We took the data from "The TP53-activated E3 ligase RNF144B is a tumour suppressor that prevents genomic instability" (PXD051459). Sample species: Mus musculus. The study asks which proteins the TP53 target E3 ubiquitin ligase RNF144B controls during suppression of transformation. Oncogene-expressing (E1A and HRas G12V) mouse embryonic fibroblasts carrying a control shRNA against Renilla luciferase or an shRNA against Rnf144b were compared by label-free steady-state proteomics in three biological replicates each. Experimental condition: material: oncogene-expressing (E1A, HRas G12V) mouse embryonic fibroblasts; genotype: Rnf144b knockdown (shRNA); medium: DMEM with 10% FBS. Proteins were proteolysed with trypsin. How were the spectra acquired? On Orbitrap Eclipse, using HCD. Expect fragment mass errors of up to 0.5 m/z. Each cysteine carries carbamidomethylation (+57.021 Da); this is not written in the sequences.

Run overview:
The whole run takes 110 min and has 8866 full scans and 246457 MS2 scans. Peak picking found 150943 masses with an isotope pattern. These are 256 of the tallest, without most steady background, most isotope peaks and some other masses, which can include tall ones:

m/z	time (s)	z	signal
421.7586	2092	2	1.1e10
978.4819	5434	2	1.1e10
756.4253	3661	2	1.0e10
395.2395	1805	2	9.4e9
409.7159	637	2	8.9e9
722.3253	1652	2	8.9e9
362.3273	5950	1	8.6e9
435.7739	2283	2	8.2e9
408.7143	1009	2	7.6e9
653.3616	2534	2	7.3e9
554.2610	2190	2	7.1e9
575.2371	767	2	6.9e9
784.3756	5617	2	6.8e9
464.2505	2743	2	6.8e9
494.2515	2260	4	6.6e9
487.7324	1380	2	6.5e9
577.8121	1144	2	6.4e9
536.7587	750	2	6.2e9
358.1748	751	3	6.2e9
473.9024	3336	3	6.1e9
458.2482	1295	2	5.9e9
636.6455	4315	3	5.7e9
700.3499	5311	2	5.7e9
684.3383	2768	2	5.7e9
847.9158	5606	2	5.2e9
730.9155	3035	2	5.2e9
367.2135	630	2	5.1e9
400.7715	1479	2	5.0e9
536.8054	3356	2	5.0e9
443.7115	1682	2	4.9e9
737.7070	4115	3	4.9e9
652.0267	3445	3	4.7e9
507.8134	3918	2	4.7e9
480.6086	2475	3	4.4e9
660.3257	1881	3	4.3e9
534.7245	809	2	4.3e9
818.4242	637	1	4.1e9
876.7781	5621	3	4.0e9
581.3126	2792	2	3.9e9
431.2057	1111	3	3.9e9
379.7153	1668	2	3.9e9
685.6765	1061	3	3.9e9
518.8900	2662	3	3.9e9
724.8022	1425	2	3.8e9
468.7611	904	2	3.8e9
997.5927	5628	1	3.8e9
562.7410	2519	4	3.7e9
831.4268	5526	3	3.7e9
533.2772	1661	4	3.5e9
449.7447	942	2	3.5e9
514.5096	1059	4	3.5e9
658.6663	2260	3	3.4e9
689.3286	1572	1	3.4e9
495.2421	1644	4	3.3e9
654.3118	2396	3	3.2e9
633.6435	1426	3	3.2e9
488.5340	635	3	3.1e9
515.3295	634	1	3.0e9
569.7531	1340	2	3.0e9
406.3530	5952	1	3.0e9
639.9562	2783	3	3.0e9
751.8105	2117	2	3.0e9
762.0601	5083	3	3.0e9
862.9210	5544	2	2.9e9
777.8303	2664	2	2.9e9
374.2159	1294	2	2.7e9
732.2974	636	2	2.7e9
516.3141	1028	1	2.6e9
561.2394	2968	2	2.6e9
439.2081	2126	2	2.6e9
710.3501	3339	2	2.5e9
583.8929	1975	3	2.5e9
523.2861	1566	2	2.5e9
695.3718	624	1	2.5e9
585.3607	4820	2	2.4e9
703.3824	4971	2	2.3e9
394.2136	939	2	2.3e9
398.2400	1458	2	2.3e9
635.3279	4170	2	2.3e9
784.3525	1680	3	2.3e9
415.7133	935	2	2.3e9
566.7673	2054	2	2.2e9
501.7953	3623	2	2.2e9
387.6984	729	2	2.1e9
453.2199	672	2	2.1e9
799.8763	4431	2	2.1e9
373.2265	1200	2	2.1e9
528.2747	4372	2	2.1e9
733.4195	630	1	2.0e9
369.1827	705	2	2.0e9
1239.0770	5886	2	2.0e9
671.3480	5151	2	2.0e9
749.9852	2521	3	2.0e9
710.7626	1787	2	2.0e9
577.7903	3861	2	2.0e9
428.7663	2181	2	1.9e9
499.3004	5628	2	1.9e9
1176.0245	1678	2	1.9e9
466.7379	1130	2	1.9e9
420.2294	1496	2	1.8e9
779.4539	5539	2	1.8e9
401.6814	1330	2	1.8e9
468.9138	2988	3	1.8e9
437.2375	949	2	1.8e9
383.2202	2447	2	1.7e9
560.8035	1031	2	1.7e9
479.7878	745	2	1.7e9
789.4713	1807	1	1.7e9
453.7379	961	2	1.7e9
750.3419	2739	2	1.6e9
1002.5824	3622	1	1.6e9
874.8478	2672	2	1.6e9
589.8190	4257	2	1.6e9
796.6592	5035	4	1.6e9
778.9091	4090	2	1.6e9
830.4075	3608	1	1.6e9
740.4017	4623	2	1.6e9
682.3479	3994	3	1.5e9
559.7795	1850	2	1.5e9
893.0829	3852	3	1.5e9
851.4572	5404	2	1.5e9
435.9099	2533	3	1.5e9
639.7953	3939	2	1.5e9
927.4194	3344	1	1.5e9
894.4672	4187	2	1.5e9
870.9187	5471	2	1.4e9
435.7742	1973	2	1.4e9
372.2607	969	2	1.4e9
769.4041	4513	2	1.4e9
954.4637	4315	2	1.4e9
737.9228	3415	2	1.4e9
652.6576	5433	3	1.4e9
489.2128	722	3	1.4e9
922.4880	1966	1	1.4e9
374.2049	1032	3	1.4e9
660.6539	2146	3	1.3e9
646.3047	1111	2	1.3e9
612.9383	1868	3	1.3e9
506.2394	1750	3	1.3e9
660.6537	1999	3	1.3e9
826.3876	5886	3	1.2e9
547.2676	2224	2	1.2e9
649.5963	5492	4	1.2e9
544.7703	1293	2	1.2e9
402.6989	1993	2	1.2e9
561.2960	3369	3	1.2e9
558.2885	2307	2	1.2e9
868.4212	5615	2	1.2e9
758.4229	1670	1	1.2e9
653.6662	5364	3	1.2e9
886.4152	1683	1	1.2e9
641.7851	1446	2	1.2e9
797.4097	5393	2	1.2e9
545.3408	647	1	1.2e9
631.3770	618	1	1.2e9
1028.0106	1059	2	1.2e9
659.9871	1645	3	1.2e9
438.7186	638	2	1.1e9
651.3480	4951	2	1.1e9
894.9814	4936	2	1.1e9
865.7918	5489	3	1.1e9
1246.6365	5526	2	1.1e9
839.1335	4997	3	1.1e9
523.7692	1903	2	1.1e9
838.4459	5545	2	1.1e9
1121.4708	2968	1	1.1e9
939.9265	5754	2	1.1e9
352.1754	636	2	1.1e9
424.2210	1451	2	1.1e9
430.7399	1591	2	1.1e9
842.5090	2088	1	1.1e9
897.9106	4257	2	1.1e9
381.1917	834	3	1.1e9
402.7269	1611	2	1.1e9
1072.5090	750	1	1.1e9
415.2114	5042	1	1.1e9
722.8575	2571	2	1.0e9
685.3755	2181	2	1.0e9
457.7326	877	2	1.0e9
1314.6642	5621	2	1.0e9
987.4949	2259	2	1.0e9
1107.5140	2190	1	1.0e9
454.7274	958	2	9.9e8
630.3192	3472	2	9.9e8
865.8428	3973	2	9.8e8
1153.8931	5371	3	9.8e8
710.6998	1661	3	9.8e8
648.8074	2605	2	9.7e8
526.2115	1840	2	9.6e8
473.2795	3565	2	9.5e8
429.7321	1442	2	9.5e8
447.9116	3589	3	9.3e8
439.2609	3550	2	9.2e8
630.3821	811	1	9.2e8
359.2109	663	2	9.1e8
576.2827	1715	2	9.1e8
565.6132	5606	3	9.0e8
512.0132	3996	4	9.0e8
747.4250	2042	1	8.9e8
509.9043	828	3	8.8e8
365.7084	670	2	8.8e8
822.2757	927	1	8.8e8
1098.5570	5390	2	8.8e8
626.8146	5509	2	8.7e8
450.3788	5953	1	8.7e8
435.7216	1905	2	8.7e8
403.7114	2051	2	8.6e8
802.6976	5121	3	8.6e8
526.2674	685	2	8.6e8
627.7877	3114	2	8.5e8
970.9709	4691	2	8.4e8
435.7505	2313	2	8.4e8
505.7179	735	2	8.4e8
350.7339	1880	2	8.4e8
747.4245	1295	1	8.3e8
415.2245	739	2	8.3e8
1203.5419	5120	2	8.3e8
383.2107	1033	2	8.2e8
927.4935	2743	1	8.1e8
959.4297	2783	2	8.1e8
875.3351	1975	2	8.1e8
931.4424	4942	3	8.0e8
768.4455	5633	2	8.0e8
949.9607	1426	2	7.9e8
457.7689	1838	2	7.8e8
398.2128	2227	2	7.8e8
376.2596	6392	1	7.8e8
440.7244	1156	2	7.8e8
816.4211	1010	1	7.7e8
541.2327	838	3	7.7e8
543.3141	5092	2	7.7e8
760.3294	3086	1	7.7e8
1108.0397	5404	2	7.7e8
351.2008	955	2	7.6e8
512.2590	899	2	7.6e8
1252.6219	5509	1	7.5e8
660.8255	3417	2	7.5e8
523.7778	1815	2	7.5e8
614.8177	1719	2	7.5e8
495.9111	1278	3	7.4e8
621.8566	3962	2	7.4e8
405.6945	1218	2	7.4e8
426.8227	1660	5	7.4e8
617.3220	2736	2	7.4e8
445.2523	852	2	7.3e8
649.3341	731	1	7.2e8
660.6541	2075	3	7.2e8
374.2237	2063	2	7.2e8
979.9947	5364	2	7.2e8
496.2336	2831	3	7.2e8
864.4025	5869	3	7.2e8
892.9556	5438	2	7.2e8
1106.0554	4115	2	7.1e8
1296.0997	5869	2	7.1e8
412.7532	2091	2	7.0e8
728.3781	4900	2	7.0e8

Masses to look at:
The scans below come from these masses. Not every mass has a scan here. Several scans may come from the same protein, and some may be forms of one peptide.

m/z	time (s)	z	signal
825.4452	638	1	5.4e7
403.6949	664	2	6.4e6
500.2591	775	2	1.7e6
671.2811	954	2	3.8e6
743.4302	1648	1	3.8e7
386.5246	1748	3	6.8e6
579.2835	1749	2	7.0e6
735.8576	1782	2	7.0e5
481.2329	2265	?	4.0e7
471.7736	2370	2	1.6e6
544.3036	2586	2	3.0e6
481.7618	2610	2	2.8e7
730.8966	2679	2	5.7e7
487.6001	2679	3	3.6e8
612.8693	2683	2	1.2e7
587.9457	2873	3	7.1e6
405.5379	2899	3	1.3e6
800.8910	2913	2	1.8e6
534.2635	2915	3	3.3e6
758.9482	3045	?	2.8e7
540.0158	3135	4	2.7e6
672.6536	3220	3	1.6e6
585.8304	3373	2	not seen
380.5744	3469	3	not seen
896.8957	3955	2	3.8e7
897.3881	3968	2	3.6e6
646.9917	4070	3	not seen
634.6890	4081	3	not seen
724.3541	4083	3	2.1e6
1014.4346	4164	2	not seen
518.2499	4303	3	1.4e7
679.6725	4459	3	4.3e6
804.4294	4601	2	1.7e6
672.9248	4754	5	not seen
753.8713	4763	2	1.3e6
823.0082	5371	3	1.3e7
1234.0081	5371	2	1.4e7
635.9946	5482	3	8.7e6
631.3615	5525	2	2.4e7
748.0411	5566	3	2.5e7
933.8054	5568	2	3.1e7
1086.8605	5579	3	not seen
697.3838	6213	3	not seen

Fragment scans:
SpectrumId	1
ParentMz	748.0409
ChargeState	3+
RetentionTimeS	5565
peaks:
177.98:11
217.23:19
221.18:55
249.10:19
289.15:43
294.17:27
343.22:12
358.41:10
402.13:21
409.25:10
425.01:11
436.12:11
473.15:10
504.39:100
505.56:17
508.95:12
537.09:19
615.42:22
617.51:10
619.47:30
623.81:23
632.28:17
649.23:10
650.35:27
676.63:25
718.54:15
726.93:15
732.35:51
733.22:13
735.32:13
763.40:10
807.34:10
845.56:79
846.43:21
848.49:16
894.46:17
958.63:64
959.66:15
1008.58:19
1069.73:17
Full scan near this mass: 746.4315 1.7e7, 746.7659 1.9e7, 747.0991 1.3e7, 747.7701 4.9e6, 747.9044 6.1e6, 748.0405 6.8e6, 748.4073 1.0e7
Sequence: MLGGNDFLVSVTNSMTVSELK, strong
Fragment assignments:
  217.23 a2
  473.15 b5
  508.95 b10-H2O 2+
  676.63 y6
  718.54 b14 2+
  735.32 b7
  807.34 y7
  848.49 b8
  894.46 y8
  1008.58 y9

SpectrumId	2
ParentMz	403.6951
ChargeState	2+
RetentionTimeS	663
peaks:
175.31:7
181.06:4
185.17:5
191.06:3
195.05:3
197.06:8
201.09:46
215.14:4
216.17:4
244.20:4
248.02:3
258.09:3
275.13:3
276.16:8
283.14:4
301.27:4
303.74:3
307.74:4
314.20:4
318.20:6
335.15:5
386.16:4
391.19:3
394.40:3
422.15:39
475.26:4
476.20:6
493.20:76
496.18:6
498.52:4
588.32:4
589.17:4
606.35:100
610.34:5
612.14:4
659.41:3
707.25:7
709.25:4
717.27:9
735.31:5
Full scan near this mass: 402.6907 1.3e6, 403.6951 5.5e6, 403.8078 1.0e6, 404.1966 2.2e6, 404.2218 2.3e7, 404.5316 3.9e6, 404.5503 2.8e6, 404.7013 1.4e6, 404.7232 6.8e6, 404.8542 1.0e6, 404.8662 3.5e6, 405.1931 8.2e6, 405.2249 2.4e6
Sequence: AELASCR, very strong
Fragment assignments:
  201.09 b2
  314.20 b3
  318.20 y2-NH3
  335.15 y2
  422.15 y3
  475.26 y4-H2O
  476.20 y4-NH3
  493.20 y4
  588.32 y5-H2O
  606.35 y5
  717.27 y6-H2O
  735.31 y6

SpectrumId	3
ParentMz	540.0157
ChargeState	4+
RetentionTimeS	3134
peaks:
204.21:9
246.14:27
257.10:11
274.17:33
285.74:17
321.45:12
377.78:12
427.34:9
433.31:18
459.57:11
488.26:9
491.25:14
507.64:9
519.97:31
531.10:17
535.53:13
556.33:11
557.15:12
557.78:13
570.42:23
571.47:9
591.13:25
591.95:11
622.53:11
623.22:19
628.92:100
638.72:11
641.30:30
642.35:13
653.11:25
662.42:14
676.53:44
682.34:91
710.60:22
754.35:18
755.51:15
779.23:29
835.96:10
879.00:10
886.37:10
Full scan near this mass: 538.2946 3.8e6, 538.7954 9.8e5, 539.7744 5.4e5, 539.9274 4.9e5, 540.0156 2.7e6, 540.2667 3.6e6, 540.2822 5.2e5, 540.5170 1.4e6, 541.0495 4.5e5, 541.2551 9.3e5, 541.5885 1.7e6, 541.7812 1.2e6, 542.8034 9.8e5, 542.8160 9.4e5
Sequence: LCLTLHN(deam)NEGSYLAHTQGK, moderate; alternatively LCLTLHNN(deam)EGSYLAHTQGK, very weak
Fragment assignments for the leading candidate:
  204.21 y2
  246.14 a2
  274.17 b2
  285.74 y5 2+
  321.45 y6 2+
  377.78 y7 2+
  427.34 b7 2+
  433.31 y4
  459.57 y8 2+
  488.26 b4
  519.97 y14 3+
  570.42 y5
  571.47 y5 isotope
  591.13 y16 3+
  628.92 y17 3+
  641.30 y6
  642.35 y6 isotope
  653.11 y12 2+
  682.34 y18 3+
  710.60 y13 2+
  754.35 y7
  779.23 y14 2+
  886.37 y16 2+

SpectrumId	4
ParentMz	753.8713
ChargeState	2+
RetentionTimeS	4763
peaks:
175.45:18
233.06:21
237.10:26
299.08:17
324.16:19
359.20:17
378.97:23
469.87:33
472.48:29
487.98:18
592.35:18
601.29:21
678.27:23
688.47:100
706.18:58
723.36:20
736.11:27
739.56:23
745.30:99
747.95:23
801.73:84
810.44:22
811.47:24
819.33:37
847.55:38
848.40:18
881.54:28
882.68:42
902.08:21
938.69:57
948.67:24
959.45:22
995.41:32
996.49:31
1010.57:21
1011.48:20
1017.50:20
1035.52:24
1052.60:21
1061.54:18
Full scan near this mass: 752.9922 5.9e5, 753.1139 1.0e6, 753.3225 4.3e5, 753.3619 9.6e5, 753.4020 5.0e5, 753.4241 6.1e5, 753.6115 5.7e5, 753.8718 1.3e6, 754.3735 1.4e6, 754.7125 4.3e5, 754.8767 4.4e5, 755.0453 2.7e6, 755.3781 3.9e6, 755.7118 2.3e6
Sequence: (pyro)-QPDMNHLSELALR, very strong
Fragment assignments:
  324.16 b3
  359.20 y3
  469.87 y8 2+
  472.48 y4
  592.35 y10 2+
  601.29 y5
  688.47 y6
  706.18 b6
  745.30 precursor-H2O 2+
  801.73 y7
  819.33 b7
  938.69 y8
  1017.50 b9-H2O
  1035.52 b9
  1052.60 y9

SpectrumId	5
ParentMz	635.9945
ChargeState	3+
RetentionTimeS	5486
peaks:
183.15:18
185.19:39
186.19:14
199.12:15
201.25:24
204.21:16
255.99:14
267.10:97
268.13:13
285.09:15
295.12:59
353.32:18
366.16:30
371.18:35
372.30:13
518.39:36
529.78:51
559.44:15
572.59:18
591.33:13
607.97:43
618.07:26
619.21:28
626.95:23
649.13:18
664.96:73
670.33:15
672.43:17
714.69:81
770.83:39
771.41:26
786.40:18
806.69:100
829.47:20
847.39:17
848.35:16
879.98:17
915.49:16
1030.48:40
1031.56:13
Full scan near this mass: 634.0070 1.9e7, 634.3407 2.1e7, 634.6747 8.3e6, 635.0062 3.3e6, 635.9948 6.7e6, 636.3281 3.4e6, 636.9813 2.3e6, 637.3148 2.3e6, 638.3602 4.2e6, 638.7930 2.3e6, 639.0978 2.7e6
Sequence: FFALVNALDEHMFPVR, very strong
Fragment assignments:
  267.10 a2
  295.12 b2
  366.16 b3
  371.18 y3
  518.39 y4
  572.59 y9 2+
  607.97 y10 2+
  664.96 y11 2+
  714.69 y12 2+
  770.83 y13 2+
  786.40 y6
  806.69 y14 2+
  879.98 y15 2+
  915.49 y7
  1030.48 y8
  1031.56 y8 isotope

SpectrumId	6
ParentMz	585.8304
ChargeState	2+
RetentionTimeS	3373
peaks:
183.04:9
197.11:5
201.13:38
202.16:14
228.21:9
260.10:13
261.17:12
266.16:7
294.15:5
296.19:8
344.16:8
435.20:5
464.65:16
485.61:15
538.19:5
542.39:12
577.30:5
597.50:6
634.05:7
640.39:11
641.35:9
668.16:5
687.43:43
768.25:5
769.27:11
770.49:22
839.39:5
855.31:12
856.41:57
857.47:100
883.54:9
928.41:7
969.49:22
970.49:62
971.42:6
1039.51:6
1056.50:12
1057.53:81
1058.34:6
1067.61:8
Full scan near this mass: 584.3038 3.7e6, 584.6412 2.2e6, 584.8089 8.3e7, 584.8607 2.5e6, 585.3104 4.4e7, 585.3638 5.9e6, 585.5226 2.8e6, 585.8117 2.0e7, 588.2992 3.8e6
Sequence: LSSPVPAVCLK, very strong
Fragment assignments:
  183.04 b2-H2O
  201.13 b2
  260.10 a3 or y2
  344.16 y6 2+
  687.43 y6
  883.54 y8
  970.49 y9
  971.42 y9 isotope
  1039.51 y10-H2O
  1057.53 y10
  1058.34 y10 isotope

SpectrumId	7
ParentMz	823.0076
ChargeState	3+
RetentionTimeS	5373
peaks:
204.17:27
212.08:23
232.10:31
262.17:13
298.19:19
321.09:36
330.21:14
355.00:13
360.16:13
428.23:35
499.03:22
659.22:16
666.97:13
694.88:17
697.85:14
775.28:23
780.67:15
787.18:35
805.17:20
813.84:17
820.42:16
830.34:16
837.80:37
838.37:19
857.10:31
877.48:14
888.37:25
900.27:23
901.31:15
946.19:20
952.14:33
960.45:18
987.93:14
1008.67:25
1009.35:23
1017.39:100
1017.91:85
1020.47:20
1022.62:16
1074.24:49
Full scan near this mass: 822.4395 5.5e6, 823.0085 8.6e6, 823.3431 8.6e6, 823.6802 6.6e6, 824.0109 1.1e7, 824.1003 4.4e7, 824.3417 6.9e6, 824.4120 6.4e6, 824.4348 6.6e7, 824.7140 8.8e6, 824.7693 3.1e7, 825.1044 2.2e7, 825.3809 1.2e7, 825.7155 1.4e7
Sequence: NPTDACQLNYDMHNPFDICAA, very strong
Fragment assignments:
  212.08 b2
  321.09 y3
  330.21 b6 2+
  428.23 b4
  499.03 b5
  659.22 b6
  775.28 y7-H2O or y13-H2O 2+
  780.67 b13 2+
  787.18 b7
  837.80 b14 2+
  877.48 b15-H2O 2+
  900.27 b8
  901.31 b8 isotope
  1017.39 b17 2+
  1020.47 y17 2+
  1074.24 b18 2+

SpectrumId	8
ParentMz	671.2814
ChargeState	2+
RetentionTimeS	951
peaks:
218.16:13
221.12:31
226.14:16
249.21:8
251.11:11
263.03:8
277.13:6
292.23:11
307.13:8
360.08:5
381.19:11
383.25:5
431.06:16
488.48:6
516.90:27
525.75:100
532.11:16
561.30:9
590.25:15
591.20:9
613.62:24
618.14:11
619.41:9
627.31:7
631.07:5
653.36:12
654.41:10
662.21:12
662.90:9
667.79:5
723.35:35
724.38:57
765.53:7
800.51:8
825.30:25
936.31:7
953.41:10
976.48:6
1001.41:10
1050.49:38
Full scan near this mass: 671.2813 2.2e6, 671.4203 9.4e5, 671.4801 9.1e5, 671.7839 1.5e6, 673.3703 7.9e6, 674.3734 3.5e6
Sequence: YGAPQTCEQCK, very strong
Fragment assignments:
  221.12 b2
  292.23 b3
  307.13 y2
  525.75 y8 2+
  561.30 y9 2+
  590.25 y10 2+ or a6
  618.14 b6
  662.21 precursor-H2O 2+
  724.38 y5
  825.30 y6
  936.31 y7-NH3
  953.41 y7
  1050.49 y8

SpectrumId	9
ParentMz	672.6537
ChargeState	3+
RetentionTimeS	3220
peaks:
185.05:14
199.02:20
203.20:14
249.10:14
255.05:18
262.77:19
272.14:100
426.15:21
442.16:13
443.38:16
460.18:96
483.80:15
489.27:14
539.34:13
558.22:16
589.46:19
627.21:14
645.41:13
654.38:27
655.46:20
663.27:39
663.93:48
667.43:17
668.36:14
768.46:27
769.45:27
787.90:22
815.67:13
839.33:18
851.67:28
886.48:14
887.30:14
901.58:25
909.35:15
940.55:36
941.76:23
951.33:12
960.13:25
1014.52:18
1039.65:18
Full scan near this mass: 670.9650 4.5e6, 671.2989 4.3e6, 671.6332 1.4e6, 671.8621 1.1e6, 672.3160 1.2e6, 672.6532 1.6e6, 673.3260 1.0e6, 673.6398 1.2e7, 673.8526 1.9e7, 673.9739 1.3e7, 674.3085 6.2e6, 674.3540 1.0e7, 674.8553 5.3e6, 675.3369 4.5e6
Sequence: PTDGASSSNCVTDISHLVR, very strong
Fragment assignments:
  199.02 b2
  262.77 y4 2+
  442.16 b5
  489.27 b10 2+
  589.46 b12 2+
  787.90 y14 2+
  815.67 b16 2+
  839.33 y7
  909.35 y17 2+
  940.55 y8
  960.13 y18 2+
  1039.65 y9

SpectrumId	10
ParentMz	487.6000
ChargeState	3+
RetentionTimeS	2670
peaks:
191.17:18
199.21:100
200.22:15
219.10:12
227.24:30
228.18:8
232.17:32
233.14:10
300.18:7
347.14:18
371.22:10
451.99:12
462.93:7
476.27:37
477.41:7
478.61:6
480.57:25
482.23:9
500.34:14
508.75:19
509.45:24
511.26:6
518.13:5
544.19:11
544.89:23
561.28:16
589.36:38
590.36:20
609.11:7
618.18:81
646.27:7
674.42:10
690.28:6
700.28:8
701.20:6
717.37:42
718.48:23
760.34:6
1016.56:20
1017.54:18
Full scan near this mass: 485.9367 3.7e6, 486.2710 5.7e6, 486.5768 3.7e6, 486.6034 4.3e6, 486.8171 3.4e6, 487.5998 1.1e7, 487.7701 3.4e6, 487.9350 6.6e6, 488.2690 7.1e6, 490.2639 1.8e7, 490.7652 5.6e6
Sequence: LIFAGK(gg)QLEDGR, very strong
Fragment assignments:
  199.21 a2
  227.24 b2
  232.17 y2
  347.14 y3
  476.27 y4
  477.41 y4 isotope
  480.57 y7 2+
  508.75 y8 2+
  544.19 y9 2+
  589.36 y5
  618.18 y10 2+
  674.42 y11 2+
  700.28 y6-NH3
  717.37 y6
  718.48 y6 isotope
  1016.56 y8

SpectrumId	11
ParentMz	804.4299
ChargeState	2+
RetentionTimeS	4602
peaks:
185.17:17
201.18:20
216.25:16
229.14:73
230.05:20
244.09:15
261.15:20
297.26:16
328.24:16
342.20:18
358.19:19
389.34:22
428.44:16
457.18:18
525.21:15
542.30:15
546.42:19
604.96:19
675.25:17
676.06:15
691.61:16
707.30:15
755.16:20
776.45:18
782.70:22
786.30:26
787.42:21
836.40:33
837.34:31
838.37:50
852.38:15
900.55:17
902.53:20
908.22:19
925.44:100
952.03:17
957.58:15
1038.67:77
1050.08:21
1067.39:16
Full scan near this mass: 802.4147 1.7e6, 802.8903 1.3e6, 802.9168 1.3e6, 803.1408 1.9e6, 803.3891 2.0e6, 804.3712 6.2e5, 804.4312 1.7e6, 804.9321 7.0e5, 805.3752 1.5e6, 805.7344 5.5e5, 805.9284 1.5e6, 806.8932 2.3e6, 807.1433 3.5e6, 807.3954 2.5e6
Sequence: VEVELLSYETQGLK, very strong
Fragment assignments:
  201.18 a2
  229.14 b2
  328.24 b3
  457.18 b4
  542.30 a5
  546.42 y5
  675.25 y6
  755.16 y13 2+
  838.37 y7
  925.44 y8
  1038.67 y9

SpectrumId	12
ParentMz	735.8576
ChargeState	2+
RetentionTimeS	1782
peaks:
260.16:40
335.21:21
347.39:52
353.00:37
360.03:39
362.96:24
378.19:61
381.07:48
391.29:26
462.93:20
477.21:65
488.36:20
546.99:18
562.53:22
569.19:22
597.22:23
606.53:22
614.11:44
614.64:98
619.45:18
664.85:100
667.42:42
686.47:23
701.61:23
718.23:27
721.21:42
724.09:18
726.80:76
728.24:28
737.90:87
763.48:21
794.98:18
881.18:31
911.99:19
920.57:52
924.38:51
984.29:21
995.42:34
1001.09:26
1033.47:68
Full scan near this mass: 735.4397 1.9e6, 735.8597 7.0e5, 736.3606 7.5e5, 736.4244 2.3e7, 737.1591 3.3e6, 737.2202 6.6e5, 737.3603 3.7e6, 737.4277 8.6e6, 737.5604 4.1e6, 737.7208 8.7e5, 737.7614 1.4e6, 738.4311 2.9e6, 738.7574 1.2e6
Sequence: AATHGLDEEAESLK, very strong
Fragment assignments:
  260.16 y2
  347.39 y3
  381.07 b4
  462.93 b9 2+
  664.85 y12 2+
  726.80 precursor-H2O 2+
  920.57 y8
  924.38 b9
  995.42 b10
  1033.47 y9

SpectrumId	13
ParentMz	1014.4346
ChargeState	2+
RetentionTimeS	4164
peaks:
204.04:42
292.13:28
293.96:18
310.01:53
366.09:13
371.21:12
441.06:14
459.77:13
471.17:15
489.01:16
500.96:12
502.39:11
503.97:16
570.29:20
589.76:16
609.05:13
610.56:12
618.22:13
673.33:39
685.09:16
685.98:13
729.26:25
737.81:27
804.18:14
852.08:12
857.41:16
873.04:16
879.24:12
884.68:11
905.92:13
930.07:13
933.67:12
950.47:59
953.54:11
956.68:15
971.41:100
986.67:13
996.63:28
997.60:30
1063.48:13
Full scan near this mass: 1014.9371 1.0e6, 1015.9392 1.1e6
Sequence: RAQDVDATNPNYEIMCM, very strong
Fragment assignments:
  310.01 y2
  441.06 y3
  471.17 b4
  570.29 b5
  673.33 b12 2+
  737.81 b13 2+
  857.41 b8
  971.41 b9

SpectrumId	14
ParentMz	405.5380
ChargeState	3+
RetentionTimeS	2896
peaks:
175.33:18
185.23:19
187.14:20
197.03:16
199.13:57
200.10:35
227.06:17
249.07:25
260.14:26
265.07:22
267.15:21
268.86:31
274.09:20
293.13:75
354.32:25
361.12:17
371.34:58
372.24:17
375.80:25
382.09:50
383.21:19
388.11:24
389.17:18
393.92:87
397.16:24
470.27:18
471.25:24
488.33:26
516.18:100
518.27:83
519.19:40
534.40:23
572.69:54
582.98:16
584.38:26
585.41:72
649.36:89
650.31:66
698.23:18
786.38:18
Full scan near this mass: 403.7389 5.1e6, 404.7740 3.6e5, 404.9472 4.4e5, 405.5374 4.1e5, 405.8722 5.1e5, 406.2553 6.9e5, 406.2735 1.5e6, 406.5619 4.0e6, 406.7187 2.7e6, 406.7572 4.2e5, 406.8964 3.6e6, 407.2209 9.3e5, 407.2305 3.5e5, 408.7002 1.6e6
Against scan 5, the neutral mass is about 691.37 Da lighter. Recurring here: scan 5's y3, y4, y6 and y9 2+.
Sequence: ALDEHMFPVR, very strong
Fragment assignments:
  175.33 y1
  185.23 b2
  274.09 y2
  354.32 y3-NH3
  371.34 y3
  372.24 y3 isotope
  382.09 y9 3+
  393.92 y6 2+
  471.25 b8 2+
  516.18 y8 2+
  518.27 y4
  572.69 y9 2+
  649.36 y5
  786.38 y6

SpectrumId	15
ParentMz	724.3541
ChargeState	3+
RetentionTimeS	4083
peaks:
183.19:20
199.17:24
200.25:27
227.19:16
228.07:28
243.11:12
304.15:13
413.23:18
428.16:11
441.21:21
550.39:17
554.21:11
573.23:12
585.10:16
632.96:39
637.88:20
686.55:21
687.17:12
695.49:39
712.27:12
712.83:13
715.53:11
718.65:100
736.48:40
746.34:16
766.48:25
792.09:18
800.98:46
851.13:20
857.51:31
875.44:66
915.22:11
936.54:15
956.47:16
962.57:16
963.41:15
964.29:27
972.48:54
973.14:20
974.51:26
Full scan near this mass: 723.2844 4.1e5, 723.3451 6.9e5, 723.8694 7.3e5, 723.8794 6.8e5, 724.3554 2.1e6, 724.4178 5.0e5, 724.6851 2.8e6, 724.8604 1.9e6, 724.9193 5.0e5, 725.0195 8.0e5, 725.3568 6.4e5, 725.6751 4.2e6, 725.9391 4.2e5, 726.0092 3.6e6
Sequence: QVDDLEVWSHTNDTIGSVR, strong
Fragment assignments:
  200.25 a2
  228.07 b2
  441.21 b4-NH3
  550.39 y10 2+
  554.21 b5-NH3
  687.17 y12 2+
  712.83 b12 2+
  718.65 precursor-H2O 3+
  736.48 y13 2+
  792.09 y14-H2O 2+
  800.98 y14 2+
  857.51 y15 2+
  915.22 y16 2+
  962.57 y9
  972.48 y17 2+

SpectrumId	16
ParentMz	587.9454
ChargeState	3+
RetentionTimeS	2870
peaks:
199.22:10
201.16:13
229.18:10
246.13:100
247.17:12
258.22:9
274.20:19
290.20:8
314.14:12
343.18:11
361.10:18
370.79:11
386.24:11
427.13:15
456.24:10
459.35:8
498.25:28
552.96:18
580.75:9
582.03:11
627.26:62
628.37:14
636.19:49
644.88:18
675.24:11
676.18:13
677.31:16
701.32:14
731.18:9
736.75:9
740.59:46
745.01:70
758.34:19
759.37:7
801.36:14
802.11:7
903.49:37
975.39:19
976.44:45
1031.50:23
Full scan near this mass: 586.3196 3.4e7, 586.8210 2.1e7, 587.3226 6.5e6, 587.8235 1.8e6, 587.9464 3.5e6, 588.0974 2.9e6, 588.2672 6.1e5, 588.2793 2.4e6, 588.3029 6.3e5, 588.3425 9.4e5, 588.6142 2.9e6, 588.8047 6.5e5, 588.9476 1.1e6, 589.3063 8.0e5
Sequence: CLSLQEQYLEAHDR, very strong
Fragment assignments:
  246.13 a2
  274.20 b2
  290.20 y2
  314.14 y5 2+
  343.18 b3-H2O
  361.10 b3
  370.79 y6 2+
  427.13 y3
  456.24 b4-H2O
  498.25 y4
  580.75 y9 2+
  582.03 precursor-H2O 3+
  627.26 y5
  628.37 y5 isotope
  644.88 y10 2+
  701.32 y11 2+
  731.18 b6
  740.59 y6
  745.01 y12 2+
  801.36 y13 2+
  903.49 y7
  1031.50 y8

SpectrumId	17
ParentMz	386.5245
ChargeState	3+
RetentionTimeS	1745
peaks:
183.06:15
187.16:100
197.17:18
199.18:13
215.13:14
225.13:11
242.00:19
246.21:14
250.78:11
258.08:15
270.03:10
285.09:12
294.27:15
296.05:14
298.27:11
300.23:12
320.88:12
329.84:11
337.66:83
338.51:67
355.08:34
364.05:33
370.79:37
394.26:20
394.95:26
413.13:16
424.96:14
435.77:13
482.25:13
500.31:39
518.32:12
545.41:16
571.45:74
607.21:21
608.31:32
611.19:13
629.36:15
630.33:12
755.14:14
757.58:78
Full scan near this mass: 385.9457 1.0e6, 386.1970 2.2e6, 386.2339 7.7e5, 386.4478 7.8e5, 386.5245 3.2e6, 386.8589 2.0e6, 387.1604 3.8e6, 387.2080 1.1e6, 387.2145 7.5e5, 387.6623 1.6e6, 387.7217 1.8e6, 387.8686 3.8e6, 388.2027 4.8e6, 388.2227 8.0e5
Sequence: DATLWASHEK, very strong
Fragment assignments:
  187.16 b2
  250.78 y4 2+
  294.27 b5 2+
  320.88 b6-H2O 2+
  329.84 b6 2+
  413.13 y3
  435.77 y7 2+
  482.25 y4-H2O
  500.31 y4
  571.45 y5
  757.58 y6

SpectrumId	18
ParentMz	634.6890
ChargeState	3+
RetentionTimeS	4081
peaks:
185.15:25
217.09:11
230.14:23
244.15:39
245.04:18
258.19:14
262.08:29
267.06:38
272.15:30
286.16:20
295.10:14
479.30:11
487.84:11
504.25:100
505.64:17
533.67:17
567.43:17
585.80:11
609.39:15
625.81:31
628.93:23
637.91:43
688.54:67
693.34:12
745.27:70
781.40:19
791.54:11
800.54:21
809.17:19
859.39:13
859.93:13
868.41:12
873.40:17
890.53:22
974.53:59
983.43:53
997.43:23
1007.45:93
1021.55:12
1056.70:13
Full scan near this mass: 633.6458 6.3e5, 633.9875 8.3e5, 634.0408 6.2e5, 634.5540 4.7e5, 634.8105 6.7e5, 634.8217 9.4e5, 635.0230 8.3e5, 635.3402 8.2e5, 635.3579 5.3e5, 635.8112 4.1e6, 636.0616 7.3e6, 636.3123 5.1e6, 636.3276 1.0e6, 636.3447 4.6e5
Sequence: LATQLTGPVMPIRN(deam)VYK, strong
Fragment assignments:
  185.15 b2
  258.19 a3
  286.16 b3
  609.39 y10 2+
  628.93 precursor-H2O 3+
  637.91 y11 2+
  688.54 y12 2+
  745.27 y13 2+
  809.17 y14 2+
  859.39 y15 2+
  873.40 y7-NH3
  890.53 y7
  1021.55 y8

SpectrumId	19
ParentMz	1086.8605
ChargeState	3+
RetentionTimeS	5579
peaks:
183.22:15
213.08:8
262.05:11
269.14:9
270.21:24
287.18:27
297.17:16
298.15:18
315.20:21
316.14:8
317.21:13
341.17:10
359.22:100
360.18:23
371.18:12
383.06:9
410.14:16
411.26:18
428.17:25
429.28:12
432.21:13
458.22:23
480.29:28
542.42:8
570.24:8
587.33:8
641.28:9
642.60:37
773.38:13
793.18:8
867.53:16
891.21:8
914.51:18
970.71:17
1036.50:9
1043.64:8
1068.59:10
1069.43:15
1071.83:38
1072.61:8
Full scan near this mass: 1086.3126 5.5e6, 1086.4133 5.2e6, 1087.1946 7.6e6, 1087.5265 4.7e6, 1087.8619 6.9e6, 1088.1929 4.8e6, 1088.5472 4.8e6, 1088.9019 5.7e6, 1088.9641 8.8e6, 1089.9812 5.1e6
Sequence: QWLCAPLCSPSAISDRLDAVEDLMAVPDK picked at isotope +1, strong
Fragment assignments:
  262.05 y2
  287.18 a2
  297.17 b2-H2O
  298.15 b2-NH3
  315.20 b2
  341.17 y3-H2O
  359.22 y3
  360.18 y3 isotope
  410.14 b3-H2O
  411.26 b3-NH3
  428.17 b3
  458.22 y4
  570.24 b4-H2O
  641.28 b5-H2O
  773.38 y7
  1071.83 y20 2+ or b19 2+

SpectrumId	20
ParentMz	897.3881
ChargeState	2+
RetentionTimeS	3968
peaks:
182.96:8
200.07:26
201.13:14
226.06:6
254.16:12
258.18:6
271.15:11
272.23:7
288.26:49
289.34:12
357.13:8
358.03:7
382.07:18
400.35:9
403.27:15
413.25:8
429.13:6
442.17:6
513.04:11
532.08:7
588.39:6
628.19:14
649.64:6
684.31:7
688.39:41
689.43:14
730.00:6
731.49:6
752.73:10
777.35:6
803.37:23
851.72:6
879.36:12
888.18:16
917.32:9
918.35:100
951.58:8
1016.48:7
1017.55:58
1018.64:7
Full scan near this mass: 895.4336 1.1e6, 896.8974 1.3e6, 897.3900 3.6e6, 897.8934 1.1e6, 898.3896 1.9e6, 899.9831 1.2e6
Sequence: EAAQMDMVN(deam)DGVEDLR, weak
Fragment assignments:
  201.13 b2
  254.16 b3-H2O
  271.15 y2-NH3
  288.26 y2
  382.07 b4-H2O
  400.35 b4
  403.27 y3
  628.19 b6-H2O
  688.39 y6
  689.43 y6 isotope
  777.35 b7
  803.37 y7
  888.18 precursor-H2O 2+
  918.35 y8
  1017.55 y9
  1018.64 y9 isotope

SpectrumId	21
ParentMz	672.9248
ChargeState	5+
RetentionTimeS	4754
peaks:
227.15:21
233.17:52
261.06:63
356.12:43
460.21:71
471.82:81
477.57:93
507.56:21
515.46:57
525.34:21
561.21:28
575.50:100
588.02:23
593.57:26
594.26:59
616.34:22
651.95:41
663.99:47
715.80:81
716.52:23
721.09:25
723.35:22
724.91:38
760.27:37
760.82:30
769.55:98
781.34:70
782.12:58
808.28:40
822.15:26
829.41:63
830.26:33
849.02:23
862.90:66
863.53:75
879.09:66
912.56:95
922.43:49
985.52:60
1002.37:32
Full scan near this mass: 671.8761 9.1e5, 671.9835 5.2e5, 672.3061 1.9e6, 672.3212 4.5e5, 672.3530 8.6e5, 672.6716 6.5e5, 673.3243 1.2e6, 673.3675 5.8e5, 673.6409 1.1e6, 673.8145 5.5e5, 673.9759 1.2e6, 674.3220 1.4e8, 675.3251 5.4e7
Sequence: RRPDHPEFNPTTLYVPEEFLNSCTPGMR, strong
Fragment assignments:
  460.21 y4
  525.34 b4
  561.21 y5
  575.50 b9 2+
  721.09 y12 2+ or y6
  724.91 b12 2+
  769.55 y13 2+
  781.34 b13 2+
  808.28 y7
  862.90 b14 2+
  912.56 b15 2+
  922.43 y8

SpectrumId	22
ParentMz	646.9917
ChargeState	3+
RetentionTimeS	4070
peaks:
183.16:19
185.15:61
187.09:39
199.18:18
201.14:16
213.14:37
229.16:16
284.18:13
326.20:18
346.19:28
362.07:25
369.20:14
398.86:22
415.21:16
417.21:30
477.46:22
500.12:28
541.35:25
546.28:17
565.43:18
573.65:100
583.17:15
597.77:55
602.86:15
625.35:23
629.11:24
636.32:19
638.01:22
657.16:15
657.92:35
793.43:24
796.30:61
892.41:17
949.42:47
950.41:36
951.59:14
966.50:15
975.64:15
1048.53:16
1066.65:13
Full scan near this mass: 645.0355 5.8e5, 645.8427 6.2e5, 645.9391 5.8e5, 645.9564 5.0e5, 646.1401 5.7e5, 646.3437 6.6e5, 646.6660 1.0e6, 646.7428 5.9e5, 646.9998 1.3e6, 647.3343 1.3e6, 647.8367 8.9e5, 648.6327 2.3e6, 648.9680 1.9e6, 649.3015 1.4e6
Sequence: SVIDPIPAPVGDSN(deam)VDSGAK, moderate
Fragment assignments:
  187.09 b2
  201.14 y2-NH3
  346.19 y7 2+
  362.07 y4
  415.21 b4
  573.65 y12 2+
  625.35 b6
  657.92 y14 2+
  793.43 b8

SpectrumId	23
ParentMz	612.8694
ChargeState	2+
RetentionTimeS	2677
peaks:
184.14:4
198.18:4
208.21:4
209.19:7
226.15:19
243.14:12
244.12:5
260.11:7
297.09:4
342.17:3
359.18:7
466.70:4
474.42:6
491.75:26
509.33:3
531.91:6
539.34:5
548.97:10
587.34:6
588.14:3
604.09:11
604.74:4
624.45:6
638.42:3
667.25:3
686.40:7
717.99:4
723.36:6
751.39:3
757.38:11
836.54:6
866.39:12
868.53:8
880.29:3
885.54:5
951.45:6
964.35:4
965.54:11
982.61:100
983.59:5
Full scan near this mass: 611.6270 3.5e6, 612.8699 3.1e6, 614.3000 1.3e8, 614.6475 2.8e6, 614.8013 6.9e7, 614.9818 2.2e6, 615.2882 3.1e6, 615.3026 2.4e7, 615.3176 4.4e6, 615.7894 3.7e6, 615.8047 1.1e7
Sequence: KNPQAVLDVLK, very strong
Fragment assignments:
  226.15 b2-NH3
  243.14 b2
  260.11 y2
  342.17 y3-NH3
  359.18 y3
  474.42 y4
  491.75 y9 2+
  539.34 b5
  548.97 y10 2+
  587.34 y5
  604.09 precursor-H2O 2+
  638.42 b6
  686.40 y6
  751.39 b7
  757.38 y7
  866.39 b8
  868.53 y8-NH3
  885.54 y8
  965.54 b9
  982.61 y9
  983.59 y9 isotope

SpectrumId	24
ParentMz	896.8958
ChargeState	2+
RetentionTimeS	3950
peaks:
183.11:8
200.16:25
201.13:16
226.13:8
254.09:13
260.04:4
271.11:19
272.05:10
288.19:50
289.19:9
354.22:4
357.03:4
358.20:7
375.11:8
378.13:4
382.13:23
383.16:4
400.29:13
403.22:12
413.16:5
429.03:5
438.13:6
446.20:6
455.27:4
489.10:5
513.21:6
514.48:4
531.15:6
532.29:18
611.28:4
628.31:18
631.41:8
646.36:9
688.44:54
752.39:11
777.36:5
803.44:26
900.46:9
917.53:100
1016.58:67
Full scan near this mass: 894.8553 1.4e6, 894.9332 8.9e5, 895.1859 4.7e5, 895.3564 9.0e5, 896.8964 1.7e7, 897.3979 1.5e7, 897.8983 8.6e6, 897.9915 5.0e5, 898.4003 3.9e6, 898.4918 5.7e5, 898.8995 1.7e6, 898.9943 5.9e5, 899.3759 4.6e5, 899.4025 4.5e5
Sequence: EAAQMDMVNDGVEDLR, very strong
Fragment assignments:
  183.11 b2-H2O
  201.13 b2
  254.09 b3-H2O
  288.19 y2
  382.13 b4-H2O
  400.29 b4
  403.22 y3
  513.21 b5-H2O
  531.15 b5
  532.29 y4
  628.31 b6-H2O
  631.41 y5
  646.36 b6
  688.44 y6
  752.39 y13-H2O 2+
  777.36 b7
  803.44 y7
  900.46 y8-NH3
  917.53 y8
  1016.58 y9

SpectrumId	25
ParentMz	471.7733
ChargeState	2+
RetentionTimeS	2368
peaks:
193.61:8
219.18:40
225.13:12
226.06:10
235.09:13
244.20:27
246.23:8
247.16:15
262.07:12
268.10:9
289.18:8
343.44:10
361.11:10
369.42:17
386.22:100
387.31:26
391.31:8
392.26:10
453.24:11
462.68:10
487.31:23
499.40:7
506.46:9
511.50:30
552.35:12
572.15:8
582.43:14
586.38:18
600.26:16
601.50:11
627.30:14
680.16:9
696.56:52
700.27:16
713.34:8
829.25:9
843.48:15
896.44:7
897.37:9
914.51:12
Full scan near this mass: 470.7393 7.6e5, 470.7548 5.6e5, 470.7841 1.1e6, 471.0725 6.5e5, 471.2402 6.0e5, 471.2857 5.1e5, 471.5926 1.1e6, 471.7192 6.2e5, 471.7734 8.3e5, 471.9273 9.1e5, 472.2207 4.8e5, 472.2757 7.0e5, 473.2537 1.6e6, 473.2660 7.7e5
Sequence: VFNAPAVPK, very strong
Fragment assignments:
  219.18 a2
  244.20 y2
  247.16 b2
  343.44 y3
  361.11 b3
  462.68 precursor-H2O 2+
  511.50 y5
  582.43 y6
  600.26 b6
  696.56 y7
  843.48 y8

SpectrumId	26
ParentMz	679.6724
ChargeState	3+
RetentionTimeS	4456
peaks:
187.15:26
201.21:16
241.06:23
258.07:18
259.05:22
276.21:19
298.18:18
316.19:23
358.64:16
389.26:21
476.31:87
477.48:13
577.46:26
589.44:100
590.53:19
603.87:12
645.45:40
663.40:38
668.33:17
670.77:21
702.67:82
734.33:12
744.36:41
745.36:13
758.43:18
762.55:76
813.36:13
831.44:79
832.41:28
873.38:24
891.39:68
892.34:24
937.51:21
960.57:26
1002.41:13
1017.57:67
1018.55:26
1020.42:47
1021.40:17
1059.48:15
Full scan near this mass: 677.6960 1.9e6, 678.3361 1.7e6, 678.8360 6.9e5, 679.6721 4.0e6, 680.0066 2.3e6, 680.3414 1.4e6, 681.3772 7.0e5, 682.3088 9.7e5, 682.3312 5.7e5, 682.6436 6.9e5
Sequence: EFRETVEEGEEIISLEK, very strong
Fragment assignments:
  259.05 b2-H2O or y2-NH3
  276.21 y2
  389.26 y3
  476.31 y4
  477.48 y4 isotope
  589.44 y5
  590.53 y5 isotope
  603.87 b10 2+
  663.40 b5
  668.33 b11 2+
  702.67 y6
  734.33 a6
  744.36 b6-H2O
  745.36 b6-H2O isotope
  762.55 b6
  831.44 y7
  832.41 y7 isotope
  873.38 b7-H2O
  891.39 b7
  892.34 b7 isotope
  960.57 y8
  1002.41 b8-H2O
  1017.57 y9
  1018.55 y9 isotope
  1020.42 b8
  1021.40 b8 isotope
  1059.48 b9-H2O

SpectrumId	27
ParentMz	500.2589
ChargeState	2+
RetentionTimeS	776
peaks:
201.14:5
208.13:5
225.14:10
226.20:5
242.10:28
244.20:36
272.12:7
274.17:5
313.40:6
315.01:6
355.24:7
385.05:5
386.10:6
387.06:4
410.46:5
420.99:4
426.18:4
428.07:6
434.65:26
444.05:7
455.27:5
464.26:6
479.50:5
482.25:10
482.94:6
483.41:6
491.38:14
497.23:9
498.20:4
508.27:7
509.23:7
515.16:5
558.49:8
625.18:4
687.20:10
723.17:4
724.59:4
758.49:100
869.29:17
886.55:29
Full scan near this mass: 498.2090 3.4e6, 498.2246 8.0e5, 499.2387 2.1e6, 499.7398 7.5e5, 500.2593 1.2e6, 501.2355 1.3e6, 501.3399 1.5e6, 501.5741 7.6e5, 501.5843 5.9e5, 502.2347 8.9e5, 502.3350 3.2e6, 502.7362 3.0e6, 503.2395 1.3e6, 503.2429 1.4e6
Sequence: IQAENAEPK, very strong
Fragment assignments:
  225.14 b2-NH3
  242.10 b2
  244.20 y2
  313.40 b3
  355.24 y3-H2O
  491.38 precursor-H2O 2+
  558.49 y5
  687.20 y6
  758.49 y7
  886.55 y8

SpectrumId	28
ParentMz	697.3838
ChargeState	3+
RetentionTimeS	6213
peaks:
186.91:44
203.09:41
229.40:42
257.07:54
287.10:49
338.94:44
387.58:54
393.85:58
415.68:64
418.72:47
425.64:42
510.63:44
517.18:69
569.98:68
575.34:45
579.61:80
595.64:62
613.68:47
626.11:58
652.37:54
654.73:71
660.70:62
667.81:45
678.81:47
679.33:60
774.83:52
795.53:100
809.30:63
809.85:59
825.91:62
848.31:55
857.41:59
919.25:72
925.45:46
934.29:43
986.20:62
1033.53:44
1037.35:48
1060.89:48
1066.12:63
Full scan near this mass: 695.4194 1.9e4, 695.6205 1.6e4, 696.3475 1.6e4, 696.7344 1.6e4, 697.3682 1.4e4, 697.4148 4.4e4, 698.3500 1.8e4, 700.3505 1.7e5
Sequence: KRTDAKNNEVSFSQIKPK, strong
Fragment assignments:
  257.07 a2
  517.18 y9 2+
  795.53 y14 2+
  1033.53 y9

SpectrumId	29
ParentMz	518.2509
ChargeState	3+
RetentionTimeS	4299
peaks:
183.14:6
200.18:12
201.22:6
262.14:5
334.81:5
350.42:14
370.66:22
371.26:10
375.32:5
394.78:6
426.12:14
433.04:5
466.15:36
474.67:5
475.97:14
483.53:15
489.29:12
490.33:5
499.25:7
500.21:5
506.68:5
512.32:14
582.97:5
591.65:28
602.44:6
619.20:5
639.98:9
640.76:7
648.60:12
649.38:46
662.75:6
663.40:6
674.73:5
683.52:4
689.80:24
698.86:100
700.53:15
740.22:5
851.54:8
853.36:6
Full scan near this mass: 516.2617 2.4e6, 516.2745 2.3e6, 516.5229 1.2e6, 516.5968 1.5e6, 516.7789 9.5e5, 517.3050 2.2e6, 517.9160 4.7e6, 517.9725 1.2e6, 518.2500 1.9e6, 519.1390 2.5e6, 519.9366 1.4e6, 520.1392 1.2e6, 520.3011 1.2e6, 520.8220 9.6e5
Sequence: DAFVNSQEWTLSR, moderate
Fragment assignments:
  262.14 y2
  375.32 y3
  433.04 b4
  512.32 precursor-H2O 3+
  689.80 b12 2+

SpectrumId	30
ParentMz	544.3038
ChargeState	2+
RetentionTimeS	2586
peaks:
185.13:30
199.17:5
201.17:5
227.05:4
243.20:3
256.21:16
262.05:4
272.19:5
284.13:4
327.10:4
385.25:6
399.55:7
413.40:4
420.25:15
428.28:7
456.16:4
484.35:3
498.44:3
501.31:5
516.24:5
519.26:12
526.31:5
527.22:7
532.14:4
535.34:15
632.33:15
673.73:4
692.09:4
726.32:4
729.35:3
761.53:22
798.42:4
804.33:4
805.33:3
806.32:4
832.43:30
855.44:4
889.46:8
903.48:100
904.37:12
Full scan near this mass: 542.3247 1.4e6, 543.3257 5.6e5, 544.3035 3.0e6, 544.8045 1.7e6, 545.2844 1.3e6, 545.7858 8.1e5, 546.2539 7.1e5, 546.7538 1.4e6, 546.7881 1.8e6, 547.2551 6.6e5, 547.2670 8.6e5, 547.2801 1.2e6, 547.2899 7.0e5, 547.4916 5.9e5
Sequence: AIAAELVSADK, very strong
Fragment assignments:
  185.13 b2
  256.21 b3
  262.05 y2
  327.10 b4
  420.25 y4
  428.28 a5
  456.16 b5
  501.31 y5-H2O
  519.26 y5
  535.34 precursor-H2O 2+
  632.33 y6
  761.53 y7
  832.43 y8
  903.48 y9
  904.37 y9 isotope

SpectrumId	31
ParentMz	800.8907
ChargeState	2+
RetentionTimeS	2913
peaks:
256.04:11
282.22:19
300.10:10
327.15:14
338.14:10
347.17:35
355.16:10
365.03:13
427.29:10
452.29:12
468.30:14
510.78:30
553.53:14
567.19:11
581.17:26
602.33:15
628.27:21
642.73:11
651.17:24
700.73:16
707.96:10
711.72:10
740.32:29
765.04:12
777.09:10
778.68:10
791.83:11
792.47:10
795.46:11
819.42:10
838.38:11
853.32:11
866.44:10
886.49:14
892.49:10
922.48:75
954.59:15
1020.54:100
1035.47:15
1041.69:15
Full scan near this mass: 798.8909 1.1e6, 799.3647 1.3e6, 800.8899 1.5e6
Sequence: GECVGGSTLSLLHDR, very strong
Fragment assignments:
  347.17 b3
  427.29 y3
  707.96 y13 2+
  740.32 y6
  791.83 precursor-H2O 2+
  853.32 y7
  954.59 y8
  1041.69 y9

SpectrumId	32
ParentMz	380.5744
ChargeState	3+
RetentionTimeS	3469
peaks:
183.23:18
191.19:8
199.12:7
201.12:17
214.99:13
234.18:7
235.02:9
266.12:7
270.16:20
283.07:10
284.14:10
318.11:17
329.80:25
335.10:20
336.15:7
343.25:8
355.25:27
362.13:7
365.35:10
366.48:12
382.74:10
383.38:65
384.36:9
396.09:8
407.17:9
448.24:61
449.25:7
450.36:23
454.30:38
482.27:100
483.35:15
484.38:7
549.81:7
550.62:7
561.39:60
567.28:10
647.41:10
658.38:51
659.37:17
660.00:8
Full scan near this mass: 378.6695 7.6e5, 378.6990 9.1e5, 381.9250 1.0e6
Sequence: RLIVPLLCR, very strong
Fragment assignments:
  270.16 b2
  318.11 y2-NH3
  329.80 y5 2+
  335.10 y2
  355.25 a3
  365.35 b3-H2O
  383.38 b3
  384.36 b3 isotope
  448.24 y3
  449.25 y3 isotope
  482.27 b4
  561.39 y4
  658.38 y5
  659.37 y5 isotope

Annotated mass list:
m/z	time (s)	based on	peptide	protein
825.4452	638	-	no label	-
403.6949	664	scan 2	AELASCR	Vps35l
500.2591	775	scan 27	IQAENAEPK	Srbd1
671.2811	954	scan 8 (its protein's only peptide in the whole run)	YGAPQTCEQCK	Fam76b (rests on one peptide)
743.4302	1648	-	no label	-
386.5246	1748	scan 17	DATLWASHEK	Shmt1
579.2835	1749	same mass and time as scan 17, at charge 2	DATLWASHEK	Shmt1
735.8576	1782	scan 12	AATHGLDEEAESLK	Copa
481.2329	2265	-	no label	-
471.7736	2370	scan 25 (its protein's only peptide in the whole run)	VFNAPAVPK	Pttg1 (rests on one peptide)
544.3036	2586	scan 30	AIAAELVSADK	Nasp
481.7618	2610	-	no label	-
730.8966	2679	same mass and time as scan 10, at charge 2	LIFAGK(gg)QLEDGR	Rps27a (or a close relative)
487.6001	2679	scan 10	LIFAGK(gg)QLEDGR	Rps27a (or a close relative)
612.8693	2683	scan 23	KNPQAVLDVLK	Pak2 (or a close relative)
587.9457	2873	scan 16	CLSLQEQYLEAHDR	Nasp
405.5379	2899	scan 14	ALDEHMFPVR	Dock7
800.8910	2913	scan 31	GECVGGSTLSLLHDR	Tubgcp2
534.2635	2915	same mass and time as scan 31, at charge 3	GECVGGSTLSLLHDR	Tubgcp2
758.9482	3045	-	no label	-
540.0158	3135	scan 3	LCLTLHN(deam)NEGSYLAHTQGK (site uncertain)	Sf3a2
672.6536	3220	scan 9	PTDGASSSNCVTDISHLVR	Nasp
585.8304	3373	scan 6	LSSPVPAVCLK	Rnaseh2a
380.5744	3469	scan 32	RLIVPLLCR	Srbd1
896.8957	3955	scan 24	EAAQMDMVNDGVEDLR	Gstp1
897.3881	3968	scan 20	EAAQMDMVN(deam)DGVEDLR (only a guess)	Gstp1, if the peptide is right
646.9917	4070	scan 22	SVIDPIPAPVGDSN(deam)VDSGAK (uncertain)	Pak2, if the peptide is right
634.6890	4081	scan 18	LATQLTGPVMPIRN(deam)VYK	Rpl13
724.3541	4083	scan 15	QVDDLEVWSHTNDTIGSVR	-
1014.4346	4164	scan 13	RAQDVDATNPNYEIMCM	Kif2a
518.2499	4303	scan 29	DAFVNSQEWTLSR (uncertain)	-
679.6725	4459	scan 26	EFRETVEEGEEIISLEK	Nasp
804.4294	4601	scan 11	VEVELLSYETQGLK	Dst
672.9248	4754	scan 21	RRPDHPEFNPTTLYVPEEFLNSCTPGMR	Msh6
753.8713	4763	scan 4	(pyro)-QPDMNHLSELALR	Vps35l
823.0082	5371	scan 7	NPTDACQLNYDMHNPFDICAA	Copa
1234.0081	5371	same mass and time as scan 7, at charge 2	NPTDACQLNYDMHNPFDICAA	Copa
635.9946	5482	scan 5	FFALVNALDEHMFPVR	Dock7
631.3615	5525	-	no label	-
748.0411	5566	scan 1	MLGGNDFLVSVTNSMTVSELK	Isg15
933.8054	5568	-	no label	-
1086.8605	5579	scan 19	QWLCAPLCSPSAISDRLDAVEDLMAVPDK picked at isotope +1	Msh6
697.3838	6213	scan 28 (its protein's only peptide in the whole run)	KRTDAKNNEVSFSQIKPK	Ptprj (rests on one peptide)

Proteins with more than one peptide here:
- Scans 2 and 4: 2 peptides of VPS35 endosomal protein-sorting factor-like (Vps35l, Q8BWQ6). These scans cover residues 15-21 and 944-956 of its 963 residues.
- Scans 5 and 14: 2 peptides of Dedicator of cytokinesis protein 7 (Dock7, Q8R1A4). These scans cover residues 740-755 of its 2130 residues.
- Scans 7 and 12: 2 peptides of Coatomer subunit alpha (Copa, Q8CIE6). These scans cover residues 762-775 and 1151-1171 of its 1224 residues.
- Scans 9, 16, 26 and 30: 4 peptides of Nuclear autoantigenic sperm protein (Nasp, Q99MD9). These scans cover residues 10-20, 252-268, 554-567 and 685-703 of its 773 residues.
- Scans 19 and 21: 2 peptides of DNA mismatch repair protein Msh6 (Msh6, P54276). These scans cover residues 383-410 and 773-801 of its 1358 residues.
- Scans 27 and 32: 2 peptides of S1 RNA-binding domain-containing protein 1 (Srbd1, Q497V5). These scans cover residues 10-18 and 490-498 of its 982 residues.